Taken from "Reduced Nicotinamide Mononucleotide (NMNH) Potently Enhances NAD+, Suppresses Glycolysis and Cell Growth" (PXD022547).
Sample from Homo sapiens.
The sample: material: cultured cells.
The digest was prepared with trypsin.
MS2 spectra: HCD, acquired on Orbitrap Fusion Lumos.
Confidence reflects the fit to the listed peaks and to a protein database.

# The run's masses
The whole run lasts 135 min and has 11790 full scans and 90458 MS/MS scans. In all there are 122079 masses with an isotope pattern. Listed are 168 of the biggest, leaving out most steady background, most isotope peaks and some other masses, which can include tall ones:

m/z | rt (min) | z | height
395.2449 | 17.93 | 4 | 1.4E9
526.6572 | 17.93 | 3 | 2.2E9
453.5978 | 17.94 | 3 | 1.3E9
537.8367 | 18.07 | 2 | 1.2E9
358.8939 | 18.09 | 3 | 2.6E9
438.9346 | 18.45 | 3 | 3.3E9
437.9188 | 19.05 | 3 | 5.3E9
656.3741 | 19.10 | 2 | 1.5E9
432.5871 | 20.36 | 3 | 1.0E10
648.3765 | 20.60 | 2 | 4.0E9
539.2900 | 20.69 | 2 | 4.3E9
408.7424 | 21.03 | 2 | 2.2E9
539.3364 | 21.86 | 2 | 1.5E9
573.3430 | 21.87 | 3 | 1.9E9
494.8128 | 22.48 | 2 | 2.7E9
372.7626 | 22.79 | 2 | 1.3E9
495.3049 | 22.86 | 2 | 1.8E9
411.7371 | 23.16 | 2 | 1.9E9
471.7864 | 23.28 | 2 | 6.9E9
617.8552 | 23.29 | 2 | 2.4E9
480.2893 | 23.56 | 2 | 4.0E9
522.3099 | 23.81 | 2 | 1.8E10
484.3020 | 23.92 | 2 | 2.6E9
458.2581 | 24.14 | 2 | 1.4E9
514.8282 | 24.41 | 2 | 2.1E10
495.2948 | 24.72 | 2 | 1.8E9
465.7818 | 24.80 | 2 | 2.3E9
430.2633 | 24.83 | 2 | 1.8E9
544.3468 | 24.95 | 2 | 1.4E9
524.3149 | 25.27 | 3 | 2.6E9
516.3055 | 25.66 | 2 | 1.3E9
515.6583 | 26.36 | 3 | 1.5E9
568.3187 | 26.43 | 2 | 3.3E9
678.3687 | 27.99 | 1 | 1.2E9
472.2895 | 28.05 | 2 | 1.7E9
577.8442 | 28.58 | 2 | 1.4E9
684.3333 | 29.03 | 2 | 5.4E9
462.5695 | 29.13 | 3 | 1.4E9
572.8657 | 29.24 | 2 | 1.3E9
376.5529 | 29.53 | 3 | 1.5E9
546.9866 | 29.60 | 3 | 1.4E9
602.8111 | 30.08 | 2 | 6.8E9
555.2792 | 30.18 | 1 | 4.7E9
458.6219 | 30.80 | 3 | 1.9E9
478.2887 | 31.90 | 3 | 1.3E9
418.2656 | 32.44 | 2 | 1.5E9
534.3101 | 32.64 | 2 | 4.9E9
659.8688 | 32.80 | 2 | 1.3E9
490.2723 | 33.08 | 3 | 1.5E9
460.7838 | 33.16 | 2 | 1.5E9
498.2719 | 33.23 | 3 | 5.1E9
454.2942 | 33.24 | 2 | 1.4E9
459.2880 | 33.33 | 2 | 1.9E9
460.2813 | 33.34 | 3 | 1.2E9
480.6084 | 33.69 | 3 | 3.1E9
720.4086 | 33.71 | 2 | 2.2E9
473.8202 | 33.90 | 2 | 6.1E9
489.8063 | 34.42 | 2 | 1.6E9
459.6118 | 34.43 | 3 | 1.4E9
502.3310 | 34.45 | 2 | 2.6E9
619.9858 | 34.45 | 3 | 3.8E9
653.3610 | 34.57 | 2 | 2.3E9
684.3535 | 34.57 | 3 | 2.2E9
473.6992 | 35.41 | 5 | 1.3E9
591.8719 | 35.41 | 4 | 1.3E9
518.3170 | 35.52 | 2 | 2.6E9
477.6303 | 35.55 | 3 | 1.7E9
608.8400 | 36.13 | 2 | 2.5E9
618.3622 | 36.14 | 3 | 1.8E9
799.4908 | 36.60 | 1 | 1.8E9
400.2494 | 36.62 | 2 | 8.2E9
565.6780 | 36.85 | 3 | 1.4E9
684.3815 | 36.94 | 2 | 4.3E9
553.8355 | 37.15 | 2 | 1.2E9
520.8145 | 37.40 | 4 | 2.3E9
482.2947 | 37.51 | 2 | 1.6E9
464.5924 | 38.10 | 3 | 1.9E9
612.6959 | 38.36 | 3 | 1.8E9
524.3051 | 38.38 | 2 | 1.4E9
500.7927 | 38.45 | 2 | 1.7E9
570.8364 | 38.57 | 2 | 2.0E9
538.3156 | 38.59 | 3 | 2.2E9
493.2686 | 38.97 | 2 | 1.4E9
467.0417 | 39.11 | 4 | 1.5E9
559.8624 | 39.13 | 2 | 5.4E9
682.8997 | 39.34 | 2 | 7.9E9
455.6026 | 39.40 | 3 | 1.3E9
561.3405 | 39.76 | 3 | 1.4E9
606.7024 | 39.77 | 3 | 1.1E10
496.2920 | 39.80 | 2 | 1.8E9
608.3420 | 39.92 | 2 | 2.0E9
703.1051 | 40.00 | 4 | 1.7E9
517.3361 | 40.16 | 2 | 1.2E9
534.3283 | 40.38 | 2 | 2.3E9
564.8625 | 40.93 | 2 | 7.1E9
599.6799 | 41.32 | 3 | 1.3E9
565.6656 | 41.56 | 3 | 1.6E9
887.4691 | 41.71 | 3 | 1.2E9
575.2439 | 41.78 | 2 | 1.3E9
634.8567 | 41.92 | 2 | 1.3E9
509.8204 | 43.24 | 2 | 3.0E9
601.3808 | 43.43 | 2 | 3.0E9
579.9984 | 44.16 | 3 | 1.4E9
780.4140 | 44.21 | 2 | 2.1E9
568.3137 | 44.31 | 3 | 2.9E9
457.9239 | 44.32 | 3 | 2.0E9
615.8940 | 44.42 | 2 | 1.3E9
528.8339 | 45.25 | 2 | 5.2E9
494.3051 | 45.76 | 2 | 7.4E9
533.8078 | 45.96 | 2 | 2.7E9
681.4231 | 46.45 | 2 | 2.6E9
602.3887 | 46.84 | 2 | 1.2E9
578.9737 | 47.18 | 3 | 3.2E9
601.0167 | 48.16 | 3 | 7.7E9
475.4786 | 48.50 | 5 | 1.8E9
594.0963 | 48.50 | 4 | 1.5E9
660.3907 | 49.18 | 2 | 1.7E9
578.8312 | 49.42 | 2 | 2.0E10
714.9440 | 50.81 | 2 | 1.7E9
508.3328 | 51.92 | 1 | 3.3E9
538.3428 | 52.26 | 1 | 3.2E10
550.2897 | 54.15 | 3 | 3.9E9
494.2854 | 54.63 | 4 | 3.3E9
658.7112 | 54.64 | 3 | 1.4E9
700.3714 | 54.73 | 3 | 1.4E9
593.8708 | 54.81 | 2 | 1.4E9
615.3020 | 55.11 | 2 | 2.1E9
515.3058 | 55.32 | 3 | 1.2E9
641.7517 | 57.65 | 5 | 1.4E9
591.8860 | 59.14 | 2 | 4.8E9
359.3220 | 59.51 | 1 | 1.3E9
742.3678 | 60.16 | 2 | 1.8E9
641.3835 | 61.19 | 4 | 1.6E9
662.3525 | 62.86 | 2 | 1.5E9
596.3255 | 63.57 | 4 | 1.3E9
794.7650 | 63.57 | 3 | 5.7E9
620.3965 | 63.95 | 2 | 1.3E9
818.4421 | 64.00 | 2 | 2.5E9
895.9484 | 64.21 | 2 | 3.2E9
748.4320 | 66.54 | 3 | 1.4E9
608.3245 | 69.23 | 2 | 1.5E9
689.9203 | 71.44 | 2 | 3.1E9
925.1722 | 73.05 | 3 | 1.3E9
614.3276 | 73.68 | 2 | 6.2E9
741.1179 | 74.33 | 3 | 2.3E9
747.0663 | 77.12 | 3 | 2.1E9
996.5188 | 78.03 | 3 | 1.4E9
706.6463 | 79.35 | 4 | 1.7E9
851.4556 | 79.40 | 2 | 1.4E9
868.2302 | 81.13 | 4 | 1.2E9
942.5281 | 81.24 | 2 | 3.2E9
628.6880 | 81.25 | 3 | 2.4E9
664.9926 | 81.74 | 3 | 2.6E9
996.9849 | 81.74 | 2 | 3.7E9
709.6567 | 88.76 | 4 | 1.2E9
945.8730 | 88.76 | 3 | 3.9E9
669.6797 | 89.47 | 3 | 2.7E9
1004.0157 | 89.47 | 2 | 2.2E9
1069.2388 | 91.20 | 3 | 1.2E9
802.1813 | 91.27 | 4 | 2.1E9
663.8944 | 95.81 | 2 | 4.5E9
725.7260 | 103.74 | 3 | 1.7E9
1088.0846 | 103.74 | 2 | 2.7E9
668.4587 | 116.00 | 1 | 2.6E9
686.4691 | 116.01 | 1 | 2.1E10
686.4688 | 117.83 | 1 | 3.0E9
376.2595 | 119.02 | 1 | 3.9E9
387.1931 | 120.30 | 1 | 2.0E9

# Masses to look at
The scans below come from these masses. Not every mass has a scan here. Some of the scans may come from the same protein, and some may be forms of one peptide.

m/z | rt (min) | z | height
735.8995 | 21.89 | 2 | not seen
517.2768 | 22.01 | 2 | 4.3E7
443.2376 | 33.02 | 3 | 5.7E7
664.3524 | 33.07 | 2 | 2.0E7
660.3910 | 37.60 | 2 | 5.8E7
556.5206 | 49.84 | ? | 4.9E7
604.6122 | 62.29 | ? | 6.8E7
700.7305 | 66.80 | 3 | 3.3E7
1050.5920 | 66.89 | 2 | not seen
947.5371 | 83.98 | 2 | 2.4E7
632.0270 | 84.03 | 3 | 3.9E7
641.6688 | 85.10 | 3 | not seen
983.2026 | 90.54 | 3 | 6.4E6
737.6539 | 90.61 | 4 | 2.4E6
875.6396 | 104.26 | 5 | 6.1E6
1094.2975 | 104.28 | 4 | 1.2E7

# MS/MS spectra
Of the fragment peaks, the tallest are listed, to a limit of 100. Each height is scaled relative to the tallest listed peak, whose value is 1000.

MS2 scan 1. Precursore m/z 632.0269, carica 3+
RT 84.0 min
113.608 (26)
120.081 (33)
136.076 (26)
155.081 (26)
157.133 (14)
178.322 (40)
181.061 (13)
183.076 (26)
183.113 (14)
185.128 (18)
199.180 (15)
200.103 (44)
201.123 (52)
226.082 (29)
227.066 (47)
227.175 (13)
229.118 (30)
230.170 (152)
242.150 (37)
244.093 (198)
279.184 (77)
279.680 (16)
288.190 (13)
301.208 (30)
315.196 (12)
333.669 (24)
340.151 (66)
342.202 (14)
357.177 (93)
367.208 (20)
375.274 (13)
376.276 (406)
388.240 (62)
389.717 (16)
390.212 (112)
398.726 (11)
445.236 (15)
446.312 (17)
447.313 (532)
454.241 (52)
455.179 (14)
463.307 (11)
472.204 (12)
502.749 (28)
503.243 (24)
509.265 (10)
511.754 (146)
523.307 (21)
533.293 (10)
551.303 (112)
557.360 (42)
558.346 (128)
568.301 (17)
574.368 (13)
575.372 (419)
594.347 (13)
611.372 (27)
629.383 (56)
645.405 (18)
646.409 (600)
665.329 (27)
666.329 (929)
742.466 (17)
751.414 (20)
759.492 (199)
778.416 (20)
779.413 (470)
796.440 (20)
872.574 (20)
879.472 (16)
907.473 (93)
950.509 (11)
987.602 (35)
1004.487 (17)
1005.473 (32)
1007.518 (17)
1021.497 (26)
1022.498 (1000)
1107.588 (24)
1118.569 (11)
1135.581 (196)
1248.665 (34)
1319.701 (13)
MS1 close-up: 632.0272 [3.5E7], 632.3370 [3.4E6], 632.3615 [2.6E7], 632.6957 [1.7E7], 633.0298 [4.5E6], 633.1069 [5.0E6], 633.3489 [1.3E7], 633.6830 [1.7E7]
Candidate: QDK[TMT6plex]AC[Carbamidomethyl]RFLAAQK[TMT6plex] (confidence 35%); or QDK[TMT6plex]AC[Carbamidomethyl]RFLAQAK[TMT6plex] (confidence 10%)
These differ by one swap of neighbours.
Source protein: Armadillo repeat-containing protein 6 (ARMC6, Q6NXE6), if the peptide is right
Assignments, taking the likeliest candidate: imm F 120.081, b2-H2O 226.082, b2-NH3 227.066, whole tag 230.170, b2 244.093, y3-NH3^2 279.680, y3^2 288.190, y4-NH3^2 315.196, y1 376.276, y3-H2O 557.360, y3-NH3 558.346, b7^2 568.301, y3 575.372, y4-NH3 629.383, y4 646.409, y5-NH3 742.466, y5 759.492, a7 1107.588, b7-NH3 1118.569, b7 1135.581, b8 1248.665, b9 1319.701

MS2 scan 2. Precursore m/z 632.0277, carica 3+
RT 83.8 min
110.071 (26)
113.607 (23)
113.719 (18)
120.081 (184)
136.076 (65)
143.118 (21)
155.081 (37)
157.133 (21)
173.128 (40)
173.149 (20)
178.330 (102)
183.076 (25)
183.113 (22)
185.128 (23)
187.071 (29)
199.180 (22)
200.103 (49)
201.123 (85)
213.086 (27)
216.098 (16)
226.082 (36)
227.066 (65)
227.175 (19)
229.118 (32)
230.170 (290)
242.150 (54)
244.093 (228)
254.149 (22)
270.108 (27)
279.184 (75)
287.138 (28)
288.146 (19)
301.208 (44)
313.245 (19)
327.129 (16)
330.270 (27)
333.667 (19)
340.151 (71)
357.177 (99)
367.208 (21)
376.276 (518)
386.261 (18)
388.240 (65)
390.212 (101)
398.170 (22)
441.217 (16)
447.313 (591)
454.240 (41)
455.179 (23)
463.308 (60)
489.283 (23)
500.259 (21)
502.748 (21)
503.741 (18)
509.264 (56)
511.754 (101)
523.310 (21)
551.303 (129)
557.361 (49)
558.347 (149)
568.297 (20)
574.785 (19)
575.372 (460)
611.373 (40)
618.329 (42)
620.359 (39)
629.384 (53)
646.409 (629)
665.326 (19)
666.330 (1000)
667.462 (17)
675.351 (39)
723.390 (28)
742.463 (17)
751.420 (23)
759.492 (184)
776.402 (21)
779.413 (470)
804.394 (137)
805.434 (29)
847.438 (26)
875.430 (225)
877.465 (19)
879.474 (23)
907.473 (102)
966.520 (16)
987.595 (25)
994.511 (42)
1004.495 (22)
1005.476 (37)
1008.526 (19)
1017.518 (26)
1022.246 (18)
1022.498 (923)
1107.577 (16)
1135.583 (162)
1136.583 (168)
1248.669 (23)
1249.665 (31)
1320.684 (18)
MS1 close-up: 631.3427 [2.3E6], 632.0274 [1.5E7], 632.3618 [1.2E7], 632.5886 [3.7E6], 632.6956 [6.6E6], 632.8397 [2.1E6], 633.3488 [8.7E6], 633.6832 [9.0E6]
Candidate: QDK[TMT6plex]AC[Carbamidomethyl]RFLAAQK[TMT6plex] (confidence 45%); or QDK[TMT6plex]AC[Carbamidomethyl]RFLAQAK[TMT6plex] (confidence 10%)
These differ by one swap of neighbours.
Source protein: Armadillo repeat-containing protein 6 (ARMC6, Q6NXE6), if the peptide is right
Assignments, taking the likeliest candidate: imm F 120.081, a2 216.098, b2-H2O 226.082, b2-NH3 227.066, whole tag 230.170, b2 244.093, y1 376.276, y3-H2O 557.361, y3-NH3 558.347, b7^2 568.297, y3 575.372, y4-NH3 629.384, y4 646.409, y5-NH3 742.463, y5 759.492, b7 1135.583, b7 iso1 1136.583, b8 1248.669, b8 iso1 1249.665

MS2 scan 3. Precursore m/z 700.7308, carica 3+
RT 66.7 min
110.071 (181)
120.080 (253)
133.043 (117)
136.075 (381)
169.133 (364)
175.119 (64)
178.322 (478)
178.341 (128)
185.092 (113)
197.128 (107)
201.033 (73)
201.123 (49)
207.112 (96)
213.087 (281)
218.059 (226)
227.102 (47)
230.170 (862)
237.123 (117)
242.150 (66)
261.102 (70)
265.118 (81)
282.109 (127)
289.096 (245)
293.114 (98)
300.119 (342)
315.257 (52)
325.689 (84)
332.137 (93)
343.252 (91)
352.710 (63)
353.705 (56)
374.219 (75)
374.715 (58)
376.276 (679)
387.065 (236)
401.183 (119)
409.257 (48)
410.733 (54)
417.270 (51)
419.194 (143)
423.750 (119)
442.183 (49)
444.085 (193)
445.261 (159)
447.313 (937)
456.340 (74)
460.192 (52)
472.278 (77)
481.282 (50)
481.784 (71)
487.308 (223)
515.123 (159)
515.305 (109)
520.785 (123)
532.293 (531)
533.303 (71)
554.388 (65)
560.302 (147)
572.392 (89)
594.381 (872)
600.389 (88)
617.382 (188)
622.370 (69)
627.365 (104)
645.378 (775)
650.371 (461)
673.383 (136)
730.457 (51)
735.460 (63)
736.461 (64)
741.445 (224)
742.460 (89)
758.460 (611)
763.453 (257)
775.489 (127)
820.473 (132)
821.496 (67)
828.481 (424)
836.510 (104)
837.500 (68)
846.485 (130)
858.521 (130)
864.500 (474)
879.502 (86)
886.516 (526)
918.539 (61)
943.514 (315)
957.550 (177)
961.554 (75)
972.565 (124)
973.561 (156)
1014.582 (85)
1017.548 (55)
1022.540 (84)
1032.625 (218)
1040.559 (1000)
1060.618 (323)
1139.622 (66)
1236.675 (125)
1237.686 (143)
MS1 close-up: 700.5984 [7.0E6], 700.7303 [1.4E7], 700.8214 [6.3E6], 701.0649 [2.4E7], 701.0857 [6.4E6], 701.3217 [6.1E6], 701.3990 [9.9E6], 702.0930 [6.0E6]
Candidate: YEK[TMT6plex]LTPVPDSFFAK[TMT6plex] (confidence 99%)
Source protein: Pre-mRNA-processing factor 6 (PRPF6, O94906)
Assignments: imm F 120.080, imm Y 136.075, whole tag 230.170, a2 265.118, internal-PDS-H2O 282.109, b2 293.114, internal-PDS 300.119, b3^2 325.689, y1 376.276, b5-H2O^2 423.750, y2 447.313, b6-H2O^2 472.278, b6^2 481.282, y7^2 520.785, internal-K[TMT6plex]LT-H2O 554.388, internal-K[TMT6plex]LT 572.392, y3 594.381, internal-EK[TMT6plex]L 600.389, a3 622.370, b3 650.371, a4 735.460, y4 741.445, b4 763.453, y5 828.481, a5 836.510, b5-H2O 846.485, b5 864.500, y6 943.514, b6 961.554, y7-H2O 1022.540, a7 1032.625, y7 1040.559, b7 1060.618, y8 1139.622, y9 1236.675, y9 iso1 1237.686

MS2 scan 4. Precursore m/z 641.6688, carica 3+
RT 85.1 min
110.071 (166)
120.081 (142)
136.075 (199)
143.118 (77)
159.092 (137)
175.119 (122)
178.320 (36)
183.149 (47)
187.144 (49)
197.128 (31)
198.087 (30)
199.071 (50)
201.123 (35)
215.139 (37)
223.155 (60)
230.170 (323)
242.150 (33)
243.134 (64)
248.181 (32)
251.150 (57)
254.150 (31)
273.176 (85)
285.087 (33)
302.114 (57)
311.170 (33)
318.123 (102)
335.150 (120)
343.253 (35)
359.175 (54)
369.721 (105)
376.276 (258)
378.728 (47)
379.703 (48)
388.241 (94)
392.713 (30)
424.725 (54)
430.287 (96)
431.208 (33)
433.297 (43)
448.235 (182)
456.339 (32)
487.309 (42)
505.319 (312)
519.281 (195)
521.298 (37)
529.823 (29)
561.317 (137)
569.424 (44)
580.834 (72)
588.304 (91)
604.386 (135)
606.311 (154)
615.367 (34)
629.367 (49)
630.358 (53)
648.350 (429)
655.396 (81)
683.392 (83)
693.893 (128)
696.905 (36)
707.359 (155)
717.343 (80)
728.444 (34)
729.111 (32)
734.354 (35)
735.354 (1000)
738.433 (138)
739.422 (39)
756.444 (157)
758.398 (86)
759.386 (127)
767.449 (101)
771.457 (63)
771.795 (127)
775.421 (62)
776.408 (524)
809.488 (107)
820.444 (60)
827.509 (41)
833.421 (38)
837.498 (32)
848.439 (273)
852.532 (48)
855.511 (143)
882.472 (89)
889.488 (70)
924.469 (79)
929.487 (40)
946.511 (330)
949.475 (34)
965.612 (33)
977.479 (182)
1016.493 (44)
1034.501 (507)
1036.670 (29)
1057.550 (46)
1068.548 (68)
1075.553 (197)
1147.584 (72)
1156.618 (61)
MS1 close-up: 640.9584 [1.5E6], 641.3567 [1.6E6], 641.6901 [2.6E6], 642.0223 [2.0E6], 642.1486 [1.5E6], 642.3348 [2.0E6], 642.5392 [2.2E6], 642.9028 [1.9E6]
Candidate: [TMT6plex]-SAMSEIEGIQSLIC[Carbamidomethyl]R (confidence 99%)
Source protein: Rho guanine nucleotide exchange factor 18 (ARHGEF18, Q6ZSZ5)
Assignments: y1 175.119, internal-SL 201.123, internal-EI-CO 215.139, whole tag 230.170, internal-IQ 242.150, internal-EI 243.134, y2-NH3 318.123, y2 335.150, y6-H2O^2 379.703, b2 388.241, y3-NH3 431.208, y3 448.235, b3 519.281, y4 561.317, b4-H2O 588.304, b4 606.311, y5 648.350, a5 707.359, b5-H2O 717.343, b5 735.354, y6-H2O 758.398, y6-NH3 759.386, y6 776.408, a6 820.444, b6 848.439, y7 889.488, y8-NH3 929.487, y8 946.511, b7 977.479, b8-H2O 1016.493, b8 1034.501, y9-H2O 1057.550, y9 1075.553, b9 1147.584

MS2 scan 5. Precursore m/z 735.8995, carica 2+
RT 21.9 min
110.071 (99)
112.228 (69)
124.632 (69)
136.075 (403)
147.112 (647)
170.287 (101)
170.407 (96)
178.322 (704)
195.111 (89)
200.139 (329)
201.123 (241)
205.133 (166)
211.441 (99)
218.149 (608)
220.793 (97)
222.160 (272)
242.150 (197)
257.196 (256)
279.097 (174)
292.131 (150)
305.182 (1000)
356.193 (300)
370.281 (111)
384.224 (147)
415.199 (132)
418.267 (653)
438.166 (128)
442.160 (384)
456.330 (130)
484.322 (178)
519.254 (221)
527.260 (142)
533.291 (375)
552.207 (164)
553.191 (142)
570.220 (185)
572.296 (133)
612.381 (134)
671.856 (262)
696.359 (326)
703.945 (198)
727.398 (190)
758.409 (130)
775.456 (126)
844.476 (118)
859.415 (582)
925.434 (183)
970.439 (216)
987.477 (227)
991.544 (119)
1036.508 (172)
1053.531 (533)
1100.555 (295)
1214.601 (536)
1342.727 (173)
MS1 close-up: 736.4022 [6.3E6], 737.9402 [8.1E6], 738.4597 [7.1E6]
Candidate: no reliable match

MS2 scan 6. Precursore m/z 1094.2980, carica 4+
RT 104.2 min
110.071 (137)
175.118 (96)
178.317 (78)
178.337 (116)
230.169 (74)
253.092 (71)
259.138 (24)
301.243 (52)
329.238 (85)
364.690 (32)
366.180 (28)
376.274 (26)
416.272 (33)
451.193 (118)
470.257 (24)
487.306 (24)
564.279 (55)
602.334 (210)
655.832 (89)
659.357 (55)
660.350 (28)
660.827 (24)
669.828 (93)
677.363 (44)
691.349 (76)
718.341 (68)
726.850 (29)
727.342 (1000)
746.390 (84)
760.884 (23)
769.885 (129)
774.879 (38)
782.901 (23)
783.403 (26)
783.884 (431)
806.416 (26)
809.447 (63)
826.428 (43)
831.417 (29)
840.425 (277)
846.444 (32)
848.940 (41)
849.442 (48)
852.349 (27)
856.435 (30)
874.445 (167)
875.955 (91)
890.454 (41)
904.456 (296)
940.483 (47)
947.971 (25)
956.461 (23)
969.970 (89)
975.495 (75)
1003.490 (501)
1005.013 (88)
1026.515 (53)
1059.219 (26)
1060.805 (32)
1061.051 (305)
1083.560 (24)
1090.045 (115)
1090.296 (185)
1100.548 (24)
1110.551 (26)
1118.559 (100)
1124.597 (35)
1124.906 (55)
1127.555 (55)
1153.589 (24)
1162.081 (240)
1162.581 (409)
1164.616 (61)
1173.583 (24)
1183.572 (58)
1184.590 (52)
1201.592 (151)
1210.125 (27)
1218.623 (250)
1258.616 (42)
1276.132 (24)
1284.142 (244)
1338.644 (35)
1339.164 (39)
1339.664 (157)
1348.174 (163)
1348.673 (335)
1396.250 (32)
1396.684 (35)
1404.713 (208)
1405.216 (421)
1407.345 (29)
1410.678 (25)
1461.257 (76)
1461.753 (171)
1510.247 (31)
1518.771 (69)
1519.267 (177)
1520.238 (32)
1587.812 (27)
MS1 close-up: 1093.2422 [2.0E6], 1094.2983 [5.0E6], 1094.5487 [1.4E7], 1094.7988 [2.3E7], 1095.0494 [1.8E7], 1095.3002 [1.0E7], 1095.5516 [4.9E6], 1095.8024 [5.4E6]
Candidate: [TMT6plex]-VSADGSQEPTHDILQMLSDLQESVASSRPQEVSAYLTR (confidence 99%)
Source protein: Armadillo repeat-containing protein 6 (ARMC6, Q6NXE6)
Assignments: imm H 110.071, y1 175.118, whole tag 230.169, internal-HD 253.092, y2-NH3 259.138, a1 301.243, b1 329.238, internal-HDI 366.180, b2 416.272, internal-PTHD 451.193, internal-DILQ 470.257, b3 487.306, internal-PTHDI 564.279, b4 602.334, b5 659.357, y11^2 660.350, b11-H2O^2 660.827, b11^2 669.828, internal-PTHDIL 677.363, b12-H2O^2 718.341, b12^2 727.342, b6 746.390, b13-H2O^2 774.879, y14^2 782.901, y14^2 iso1 783.403, b13^2 783.884, y7 809.447, b14-H2O^2 831.417, b14^2 840.425, y23^3 856.435, b7 874.445, y16^2 875.955, b15^2 904.456, y17^2 940.483, b16^2 969.970, a8 975.495, b8 1003.490, b17^2 1026.515, y19^2 1061.051, prec-NH3^4 1090.045, prec-NH3^4 iso1 1090.296, b9 1100.548, y20^2 1118.559, b19^2 1127.555, y21^2 1162.081, y21^2 iso1 1162.581, b10-H2O 1183.572, b10 1201.592, y22^2 1218.623, y23^2 1284.142, b11 1338.644, y24-H2O^2 1339.164, y24-NH3^2 1339.664, y24^2 1348.174, y24^2 iso1 1348.673, b24-H2O^2 1396.684, y25^2 1404.713, y25^2 iso1 1405.216, y26^2 1461.257, y26^2 iso1 1461.753, y27-NH3^2 1510.247, y27^2 1518.771, y27^2 iso1 1519.267

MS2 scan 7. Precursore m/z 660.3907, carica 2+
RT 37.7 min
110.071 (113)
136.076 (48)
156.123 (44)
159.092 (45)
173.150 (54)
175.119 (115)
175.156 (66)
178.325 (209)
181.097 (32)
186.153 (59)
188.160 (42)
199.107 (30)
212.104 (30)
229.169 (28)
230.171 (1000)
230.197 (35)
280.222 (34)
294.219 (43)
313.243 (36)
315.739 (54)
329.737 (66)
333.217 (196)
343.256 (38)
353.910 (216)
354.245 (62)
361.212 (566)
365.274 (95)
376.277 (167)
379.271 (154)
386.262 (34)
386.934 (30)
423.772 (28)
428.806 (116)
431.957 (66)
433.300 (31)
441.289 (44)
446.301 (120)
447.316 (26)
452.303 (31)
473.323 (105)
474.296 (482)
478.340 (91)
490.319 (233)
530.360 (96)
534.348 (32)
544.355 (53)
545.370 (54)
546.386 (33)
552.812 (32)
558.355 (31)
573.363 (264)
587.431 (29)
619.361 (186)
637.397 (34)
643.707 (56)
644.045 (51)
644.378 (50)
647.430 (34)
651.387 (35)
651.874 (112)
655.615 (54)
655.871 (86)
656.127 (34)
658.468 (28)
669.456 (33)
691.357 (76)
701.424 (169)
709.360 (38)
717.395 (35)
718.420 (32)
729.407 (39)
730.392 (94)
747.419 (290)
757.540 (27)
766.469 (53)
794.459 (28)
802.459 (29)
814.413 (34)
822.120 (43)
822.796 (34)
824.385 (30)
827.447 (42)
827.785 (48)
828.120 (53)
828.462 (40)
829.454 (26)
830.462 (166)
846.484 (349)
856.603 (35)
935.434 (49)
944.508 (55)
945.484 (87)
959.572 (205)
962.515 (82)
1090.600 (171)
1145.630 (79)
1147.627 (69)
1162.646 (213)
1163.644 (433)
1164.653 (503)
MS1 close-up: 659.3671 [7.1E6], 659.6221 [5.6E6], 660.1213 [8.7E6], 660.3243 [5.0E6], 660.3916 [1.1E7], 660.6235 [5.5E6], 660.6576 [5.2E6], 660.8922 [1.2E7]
Candidate: [TMT6plex]-MIVQENK[TMT6plex] (confidence 99%)
Source protein: Armadillo repeat-containing protein 6 (ARMC6, Q6NXE6)
Assignments: whole tag 230.171, a1 333.217, b1 361.212, y1 376.277, a2 446.301, b2 474.296, y2 490.319, a3 545.370, b3 573.363, y3 619.361, prec-H2O^2 651.387, prec-NH3^2 651.874, b4 701.424, y4-H2O 729.407, y4-NH3 730.392, y4 747.419, y5-NH3 829.454, b5 830.462, y5 846.484, b6 944.508, y6 959.572

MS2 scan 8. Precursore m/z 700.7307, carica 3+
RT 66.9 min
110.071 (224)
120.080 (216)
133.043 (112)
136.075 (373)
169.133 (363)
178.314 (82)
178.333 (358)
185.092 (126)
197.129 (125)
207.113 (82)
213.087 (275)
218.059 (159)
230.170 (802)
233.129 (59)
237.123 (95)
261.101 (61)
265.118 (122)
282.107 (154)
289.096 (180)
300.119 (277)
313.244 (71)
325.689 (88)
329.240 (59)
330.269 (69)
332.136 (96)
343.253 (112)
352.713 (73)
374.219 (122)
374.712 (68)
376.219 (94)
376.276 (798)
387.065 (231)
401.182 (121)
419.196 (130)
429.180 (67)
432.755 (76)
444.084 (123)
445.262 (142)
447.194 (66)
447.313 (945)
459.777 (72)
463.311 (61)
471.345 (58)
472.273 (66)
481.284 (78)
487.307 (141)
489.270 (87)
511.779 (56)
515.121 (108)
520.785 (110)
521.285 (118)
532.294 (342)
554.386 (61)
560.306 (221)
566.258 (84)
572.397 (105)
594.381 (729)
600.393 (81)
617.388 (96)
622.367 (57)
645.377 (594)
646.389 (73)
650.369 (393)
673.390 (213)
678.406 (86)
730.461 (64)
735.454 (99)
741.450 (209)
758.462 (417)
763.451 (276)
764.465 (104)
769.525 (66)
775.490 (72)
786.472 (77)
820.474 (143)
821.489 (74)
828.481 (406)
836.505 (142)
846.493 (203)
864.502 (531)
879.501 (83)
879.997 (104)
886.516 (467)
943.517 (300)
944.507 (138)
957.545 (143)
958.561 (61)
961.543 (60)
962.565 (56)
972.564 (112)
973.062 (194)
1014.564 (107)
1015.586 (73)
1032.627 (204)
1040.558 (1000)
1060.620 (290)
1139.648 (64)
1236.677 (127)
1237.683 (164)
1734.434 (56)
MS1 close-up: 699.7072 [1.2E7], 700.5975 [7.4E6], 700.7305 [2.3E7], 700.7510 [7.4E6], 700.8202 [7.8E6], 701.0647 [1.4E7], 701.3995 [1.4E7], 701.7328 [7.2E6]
The same precursor as scan 3 and at about the same time. The peaks in common include scan 3's y2, y3, y4, y5, y6, y7, y7^2 and y9.
Candidate: YEK[TMT6plex]LTPVPDSFFAK[TMT6plex] (confidence 99%)
Source protein: Pre-mRNA-processing factor 6 (PRPF6, O94906)
Assignments: imm F 120.080, imm Y 136.075, internal-PV-CO 169.133, internal-PD-CO 185.092, internal-PV 197.129, internal-PD 213.087, whole tag 230.170, a2 265.118, internal-PDS-H2O 282.107, internal-PDS 300.119, b3^2 325.689, y1 376.276, b5^2 432.755, y2 447.313, b6-H2O^2 472.273, b6^2 481.284, internal-EK[TMT6plex] 487.307, y7-H2O^2 511.779, y7^2 520.785, y7^2 iso1 521.285, internal-K[TMT6plex]LT-H2O 554.386, internal-K[TMT6plex]LT 572.397, y3 594.381, internal-EK[TMT6plex]L 600.393, b3 650.369, y4 741.450, b4 763.451, y5 828.481, a5 836.505, b5-H2O 846.493, b5 864.502, y6 943.517, a7 1032.627, y7 1040.558, b7 1060.620, y9 1236.677, y9 iso1 1237.683

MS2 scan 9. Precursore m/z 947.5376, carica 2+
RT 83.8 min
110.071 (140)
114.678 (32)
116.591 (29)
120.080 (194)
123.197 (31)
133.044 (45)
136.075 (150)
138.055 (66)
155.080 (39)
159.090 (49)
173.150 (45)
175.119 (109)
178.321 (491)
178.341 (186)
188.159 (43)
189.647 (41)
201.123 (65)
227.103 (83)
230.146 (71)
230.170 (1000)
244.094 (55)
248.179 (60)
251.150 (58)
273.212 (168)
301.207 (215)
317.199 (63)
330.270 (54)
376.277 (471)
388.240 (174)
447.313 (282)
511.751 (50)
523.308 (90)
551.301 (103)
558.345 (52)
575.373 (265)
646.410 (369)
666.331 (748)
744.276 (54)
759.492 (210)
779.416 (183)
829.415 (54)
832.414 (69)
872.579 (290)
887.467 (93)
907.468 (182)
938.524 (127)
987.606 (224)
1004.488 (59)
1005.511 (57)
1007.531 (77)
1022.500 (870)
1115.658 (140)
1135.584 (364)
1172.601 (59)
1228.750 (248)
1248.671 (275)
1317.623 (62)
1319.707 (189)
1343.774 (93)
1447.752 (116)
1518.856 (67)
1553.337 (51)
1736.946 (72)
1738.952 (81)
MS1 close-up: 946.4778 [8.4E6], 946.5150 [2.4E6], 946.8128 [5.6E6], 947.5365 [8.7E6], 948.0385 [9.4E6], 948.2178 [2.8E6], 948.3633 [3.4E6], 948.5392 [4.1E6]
Candidate: QDK[TMT6plex]AC[Carbamidomethyl]RFLAAQK[TMT6plex] (confidence 85%); or QDK[TMT6plex]AC[Carbamidomethyl]RFLAQAK[TMT6plex] (confidence 10%)
These differ by one swap of neighbours.
Source protein: Armadillo repeat-containing protein 6 (ARMC6, Q6NXE6)
Assignments, taking the likeliest candidate: imm F 120.080, imm C(cam) 133.044, whole tag 230.170, b2 244.094, y1 376.277, y3-NH3 558.345, y3 575.373, y4 646.410, y5 759.492, b5 832.414, prec-H2O^2 938.524, b7 1135.584, b8 1248.671, b9 1319.707

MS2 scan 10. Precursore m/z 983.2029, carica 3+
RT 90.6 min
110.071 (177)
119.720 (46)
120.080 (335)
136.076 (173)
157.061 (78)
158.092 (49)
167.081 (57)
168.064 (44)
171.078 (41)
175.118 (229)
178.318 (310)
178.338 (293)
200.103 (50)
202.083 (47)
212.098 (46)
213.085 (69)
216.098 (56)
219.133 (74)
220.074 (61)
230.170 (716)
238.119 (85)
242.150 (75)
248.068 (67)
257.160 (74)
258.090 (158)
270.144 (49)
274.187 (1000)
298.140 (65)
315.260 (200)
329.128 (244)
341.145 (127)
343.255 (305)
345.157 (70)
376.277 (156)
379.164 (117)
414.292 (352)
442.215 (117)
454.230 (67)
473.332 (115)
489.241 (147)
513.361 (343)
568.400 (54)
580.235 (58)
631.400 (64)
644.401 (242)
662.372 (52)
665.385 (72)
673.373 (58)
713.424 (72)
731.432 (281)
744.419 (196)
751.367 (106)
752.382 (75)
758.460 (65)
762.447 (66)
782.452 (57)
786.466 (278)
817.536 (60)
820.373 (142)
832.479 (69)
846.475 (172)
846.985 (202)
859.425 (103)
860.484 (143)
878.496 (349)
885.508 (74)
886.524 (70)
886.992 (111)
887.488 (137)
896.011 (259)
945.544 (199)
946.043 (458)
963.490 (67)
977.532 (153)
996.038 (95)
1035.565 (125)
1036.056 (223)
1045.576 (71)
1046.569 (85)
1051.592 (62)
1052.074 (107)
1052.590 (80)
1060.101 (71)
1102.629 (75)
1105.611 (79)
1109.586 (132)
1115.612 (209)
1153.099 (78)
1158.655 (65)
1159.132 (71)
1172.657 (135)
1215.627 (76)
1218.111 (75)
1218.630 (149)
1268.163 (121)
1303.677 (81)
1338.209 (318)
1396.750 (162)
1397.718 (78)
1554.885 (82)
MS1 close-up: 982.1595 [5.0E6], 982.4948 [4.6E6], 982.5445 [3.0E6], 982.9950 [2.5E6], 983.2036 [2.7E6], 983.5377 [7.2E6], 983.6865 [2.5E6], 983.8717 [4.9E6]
Candidate: [TMT6plex]-IAVMSFPAEGVESALK[TMT6plex]NNIEDVR (confidence 99%)
Source protein: Cyclin-G-associated kinase (GAK, O14976)
Assignments: imm F 120.080, y1-NH3 158.092, y1 175.118, whole tag 230.170, y2-NH3 257.160, y2 274.187, internal-PAE 298.140, a1 315.260, b1 343.255, b2 414.292, internal-PAEGV 454.230, b3 513.361, b4 644.401, y9^2 665.385, b5-H2O 713.424, b5 731.432, y11^2 744.419, y7 859.425, b6-H2O 860.484, b6 878.496, y14^2 886.992, y14^2 iso1 887.488, prec-NH3^3 977.532, y17^2 1035.565, b18^2 1159.132, y20^2 1218.111

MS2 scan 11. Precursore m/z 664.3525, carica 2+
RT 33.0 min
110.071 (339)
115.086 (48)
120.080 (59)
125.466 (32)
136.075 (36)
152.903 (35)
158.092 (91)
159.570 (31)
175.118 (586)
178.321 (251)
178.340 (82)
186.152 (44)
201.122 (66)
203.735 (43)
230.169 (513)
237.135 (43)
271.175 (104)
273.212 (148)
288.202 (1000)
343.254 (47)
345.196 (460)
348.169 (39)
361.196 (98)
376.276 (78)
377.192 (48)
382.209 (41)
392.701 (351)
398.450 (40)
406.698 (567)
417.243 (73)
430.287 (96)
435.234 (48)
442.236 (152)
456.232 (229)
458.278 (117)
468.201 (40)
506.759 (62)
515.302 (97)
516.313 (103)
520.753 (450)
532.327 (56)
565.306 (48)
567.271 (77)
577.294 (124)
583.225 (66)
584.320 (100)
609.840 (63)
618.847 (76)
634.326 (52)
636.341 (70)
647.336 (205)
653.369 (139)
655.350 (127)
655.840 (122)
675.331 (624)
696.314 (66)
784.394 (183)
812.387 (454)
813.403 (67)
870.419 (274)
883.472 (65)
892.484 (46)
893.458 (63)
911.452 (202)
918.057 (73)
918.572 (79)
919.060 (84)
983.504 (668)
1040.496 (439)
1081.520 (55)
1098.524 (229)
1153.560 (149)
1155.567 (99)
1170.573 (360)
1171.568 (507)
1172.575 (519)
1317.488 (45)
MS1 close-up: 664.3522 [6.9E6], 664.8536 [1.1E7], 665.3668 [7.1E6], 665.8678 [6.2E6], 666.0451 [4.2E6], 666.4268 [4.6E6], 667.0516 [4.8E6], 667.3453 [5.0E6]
Candidate: [TMT6plex]-DLGC[Carbamidomethyl]HVELR (confidence 99%)
Source protein: Armadillo repeat-containing protein 6 (ARMC6, Q6NXE6)
Assignments: imm H 110.071, y1-NH3 158.092, y1 175.118, whole tag 230.169, internal-HV 237.135, y2-NH3 271.175, y2 288.202, b1 345.196, b5^2 406.698, y3 417.243, a2 430.287, b6^2 456.232, b2 458.278, internal-LGC[Carbamidomethyl]H 468.201, b3 515.302, y4 516.313, b7^2 520.753, b8^2 577.294, y5-NH3 636.341, a4 647.336, y5 653.369, prec-H2O^2 655.350, prec-NH3^2 655.840, b4 675.331, a5 784.394, b5 812.387, y6 813.403, y7 870.419, b6 911.452, y8 983.504, b7 1040.496

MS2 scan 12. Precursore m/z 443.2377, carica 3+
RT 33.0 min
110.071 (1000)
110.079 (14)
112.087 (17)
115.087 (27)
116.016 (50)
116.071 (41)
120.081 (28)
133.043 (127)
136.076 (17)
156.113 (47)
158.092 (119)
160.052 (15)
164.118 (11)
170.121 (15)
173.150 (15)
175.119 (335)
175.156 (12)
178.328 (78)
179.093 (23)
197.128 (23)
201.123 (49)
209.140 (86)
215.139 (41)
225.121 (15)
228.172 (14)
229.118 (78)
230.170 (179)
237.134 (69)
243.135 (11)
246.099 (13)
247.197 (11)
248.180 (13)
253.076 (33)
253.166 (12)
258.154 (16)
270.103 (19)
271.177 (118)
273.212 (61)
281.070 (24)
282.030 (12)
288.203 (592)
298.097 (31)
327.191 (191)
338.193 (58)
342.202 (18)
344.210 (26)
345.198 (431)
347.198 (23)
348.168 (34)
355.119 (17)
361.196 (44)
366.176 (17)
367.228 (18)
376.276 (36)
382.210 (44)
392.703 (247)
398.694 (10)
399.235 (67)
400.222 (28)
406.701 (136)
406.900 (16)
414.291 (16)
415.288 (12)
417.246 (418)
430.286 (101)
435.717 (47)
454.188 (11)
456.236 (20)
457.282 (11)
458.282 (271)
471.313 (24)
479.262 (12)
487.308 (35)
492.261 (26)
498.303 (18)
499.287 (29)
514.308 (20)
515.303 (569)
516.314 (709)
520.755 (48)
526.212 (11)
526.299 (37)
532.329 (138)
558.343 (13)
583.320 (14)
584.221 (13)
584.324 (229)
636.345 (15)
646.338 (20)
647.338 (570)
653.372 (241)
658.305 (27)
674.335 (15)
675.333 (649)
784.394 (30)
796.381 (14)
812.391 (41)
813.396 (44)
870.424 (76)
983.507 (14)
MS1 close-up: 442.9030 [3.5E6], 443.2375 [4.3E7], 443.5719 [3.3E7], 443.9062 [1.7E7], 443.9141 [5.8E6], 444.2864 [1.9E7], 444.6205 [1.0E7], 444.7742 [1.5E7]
The same neutral mass as scan 11, at another charge and at about the same time. The peaks in common include scan 11's b7^2, y1, y2, y3, y4, y5, y7 and y8.
Candidate: [TMT6plex]-DLGC[Carbamidomethyl]HVELR (confidence 99%)
Source protein: Armadillo repeat-containing protein 6 (ARMC6, Q6NXE6)
Assignments: imm H 110.071, imm R-NH3 112.087, imm C(cam) 133.043, y1-NH3 158.092, y1 175.119, internal-VE-CO 201.123, internal-HV-CO 209.140, internal-EL-CO 215.139, internal-EL-H2O 225.121, internal-VE 229.118, whole tag 230.170, internal-HV 237.134, internal-EL 243.135, internal-C[Carbamidomethyl]H-CO 270.103, y2-NH3 271.177, y2 288.203, internal-C[Carbamidomethyl]H 298.097, y5^2 327.191, internal-VEL 342.202, b1 345.198, internal-HVE-H2O 348.168, internal-GC[Carbamidomethyl]H 355.119, internal-HVE 366.176, y6-NH3^2 398.694, y3-H2O 399.235, y3-NH3 400.222, b5^2 406.701, y3 417.246, a2 430.286, y7^2 435.717, internal-GC[Carbamidomethyl]HV 454.188, b6^2 456.236, b2 458.282, internal-HVEL 479.262, a3 487.308, y8^2 492.261, y4-H2O 498.303, y4-NH3 499.287, b3 515.303, y4 516.314, b7^2 520.755, internal-C[Carbamidomethyl]HVE 526.212, y5-NH3 636.345, a4 647.338, y5 653.372, b4 675.333, a5 784.394, y6-NH3 796.381, b5 812.391, y7 870.424, y8 983.507

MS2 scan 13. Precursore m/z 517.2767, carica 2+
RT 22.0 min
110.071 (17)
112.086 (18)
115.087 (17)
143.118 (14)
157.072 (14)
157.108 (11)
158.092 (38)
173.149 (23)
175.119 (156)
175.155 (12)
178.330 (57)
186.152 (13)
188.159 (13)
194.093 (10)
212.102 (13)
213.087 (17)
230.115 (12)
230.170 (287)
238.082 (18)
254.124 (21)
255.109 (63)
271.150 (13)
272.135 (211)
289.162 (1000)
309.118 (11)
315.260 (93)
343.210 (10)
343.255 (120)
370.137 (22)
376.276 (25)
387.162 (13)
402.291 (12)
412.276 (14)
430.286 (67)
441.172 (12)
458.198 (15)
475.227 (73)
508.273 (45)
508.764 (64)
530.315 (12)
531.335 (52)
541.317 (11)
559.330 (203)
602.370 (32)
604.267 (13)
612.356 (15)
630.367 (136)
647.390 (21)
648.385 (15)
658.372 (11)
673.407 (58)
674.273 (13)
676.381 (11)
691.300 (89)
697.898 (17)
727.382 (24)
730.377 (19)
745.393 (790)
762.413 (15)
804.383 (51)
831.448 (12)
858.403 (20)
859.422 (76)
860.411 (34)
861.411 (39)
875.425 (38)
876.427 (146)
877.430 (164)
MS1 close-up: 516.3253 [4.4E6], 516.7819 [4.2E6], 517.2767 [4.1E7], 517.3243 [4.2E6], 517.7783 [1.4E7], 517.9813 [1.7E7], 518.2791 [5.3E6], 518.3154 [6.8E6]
Candidate: [TMT6plex]-LSEADNR (confidence 99%)
Source protein: Translocon-associated protein subunit gamma (SSR3, Q9UNL2)
Assignments: imm R-NH3 112.086, y1-H2O 157.108, y1-NH3 158.092, y1 175.119, whole tag 230.170, y2-H2O 271.150, y2-NH3 272.135, y2 289.162, a1 315.260, b1 343.255, y3-NH3 387.162, a2 402.291, b2-H2O 412.276, b2 430.286, y4-NH3 458.198, y4 475.227, prec-H2O^2 508.273, prec-NH3^2 508.764, a3 531.335, b3-H2O 541.317, b3 559.330, a4 602.370, y5 604.267, b4-H2O 612.356, b4 630.367, y6-NH3 674.273, y6 691.300, b5-H2O 727.382, b5 745.393

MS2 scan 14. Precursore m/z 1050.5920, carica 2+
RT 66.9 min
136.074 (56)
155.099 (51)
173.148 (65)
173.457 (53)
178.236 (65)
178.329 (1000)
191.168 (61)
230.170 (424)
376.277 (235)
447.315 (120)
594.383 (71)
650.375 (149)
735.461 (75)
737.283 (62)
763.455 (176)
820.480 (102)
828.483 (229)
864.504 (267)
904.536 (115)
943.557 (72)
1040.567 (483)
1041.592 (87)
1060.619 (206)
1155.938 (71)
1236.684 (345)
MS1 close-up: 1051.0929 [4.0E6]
Same neutral mass as scan 8, in a different charge state and at about the same time. The peaks in common include that scan's b5, b7, y1, y2, y3, y5, y7 and y9.
Candidate: YEK[TMT6plex]LTPVPDSFFAK[TMT6plex] (confidence 99%)
Source protein: Pre-mRNA-processing factor 6 (PRPF6, O94906)
Assignments: imm Y 136.074, whole tag 230.170, y1 376.277, y2 447.315, y3 594.383, b3 650.375, a4 735.461, b4 763.455, y5 828.483, b5 864.504, y12^2 904.536, b6-H2O 943.557, y7 1040.567, prec-H2O^2 1041.592, b7 1060.619, y9 1236.684

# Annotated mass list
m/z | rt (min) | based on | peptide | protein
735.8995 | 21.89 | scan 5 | unlabelled | -
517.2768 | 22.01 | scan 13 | [TMT6plex]-LSEADNR | SSR3
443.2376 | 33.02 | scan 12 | [TMT6plex]-DLGC[Carbamidomethyl]HVELR | ARMC6
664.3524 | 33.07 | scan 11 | [TMT6plex]-DLGC[Carbamidomethyl]HVELR | ARMC6
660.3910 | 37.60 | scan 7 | [TMT6plex]-MIVQENK[TMT6plex] | ARMC6
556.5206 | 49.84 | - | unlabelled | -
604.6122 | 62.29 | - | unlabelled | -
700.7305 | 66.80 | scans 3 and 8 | YEK[TMT6plex]LTPVPDSFFAK[TMT6plex] | PRPF6
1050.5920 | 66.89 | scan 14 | YEK[TMT6plex]LTPVPDSFFAK[TMT6plex] | PRPF6
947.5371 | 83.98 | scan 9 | QDK[TMT6plex]AC[Carbamidomethyl]RFLAAQK[TMT6plex] | ARMC6
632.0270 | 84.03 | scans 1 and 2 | QDK[TMT6plex]AC[Carbamidomethyl]RFLAAQK[TMT6plex] (only a guess) | ARMC6, if the peptide is right
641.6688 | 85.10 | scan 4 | [TMT6plex]-SAMSEIEGIQSLIC[Carbamidomethyl]R | ARHGEF18
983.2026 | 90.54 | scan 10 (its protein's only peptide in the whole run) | [TMT6plex]-IAVMSFPAEGVESALK[TMT6plex]NNIEDVR | GAK (rests on one peptide)
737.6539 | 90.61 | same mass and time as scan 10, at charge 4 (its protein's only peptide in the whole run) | [TMT6plex]-IAVMSFPAEGVESALK[TMT6plex]NNIEDVR | GAK (rests on one peptide)
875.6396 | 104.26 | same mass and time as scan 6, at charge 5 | [TMT6plex]-VSADGSQEPTHDILQMLSDLQESVASSRPQEVSAYLTR | ARMC6
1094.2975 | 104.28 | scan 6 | [TMT6plex]-VSADGSQEPTHDILQMLSDLQESVASSRPQEVSAYLTR | ARMC6

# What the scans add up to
- Scans 6, 7, 9, 11 and 12: 4 peptides of Armadillo repeat-containing protein 6 (ARMC6, Q6NXE6). These scans cover residues 79-116, 123-134, 268-274 and 481-489 of its 501 residues. Scans 1 and 2 may belong here too.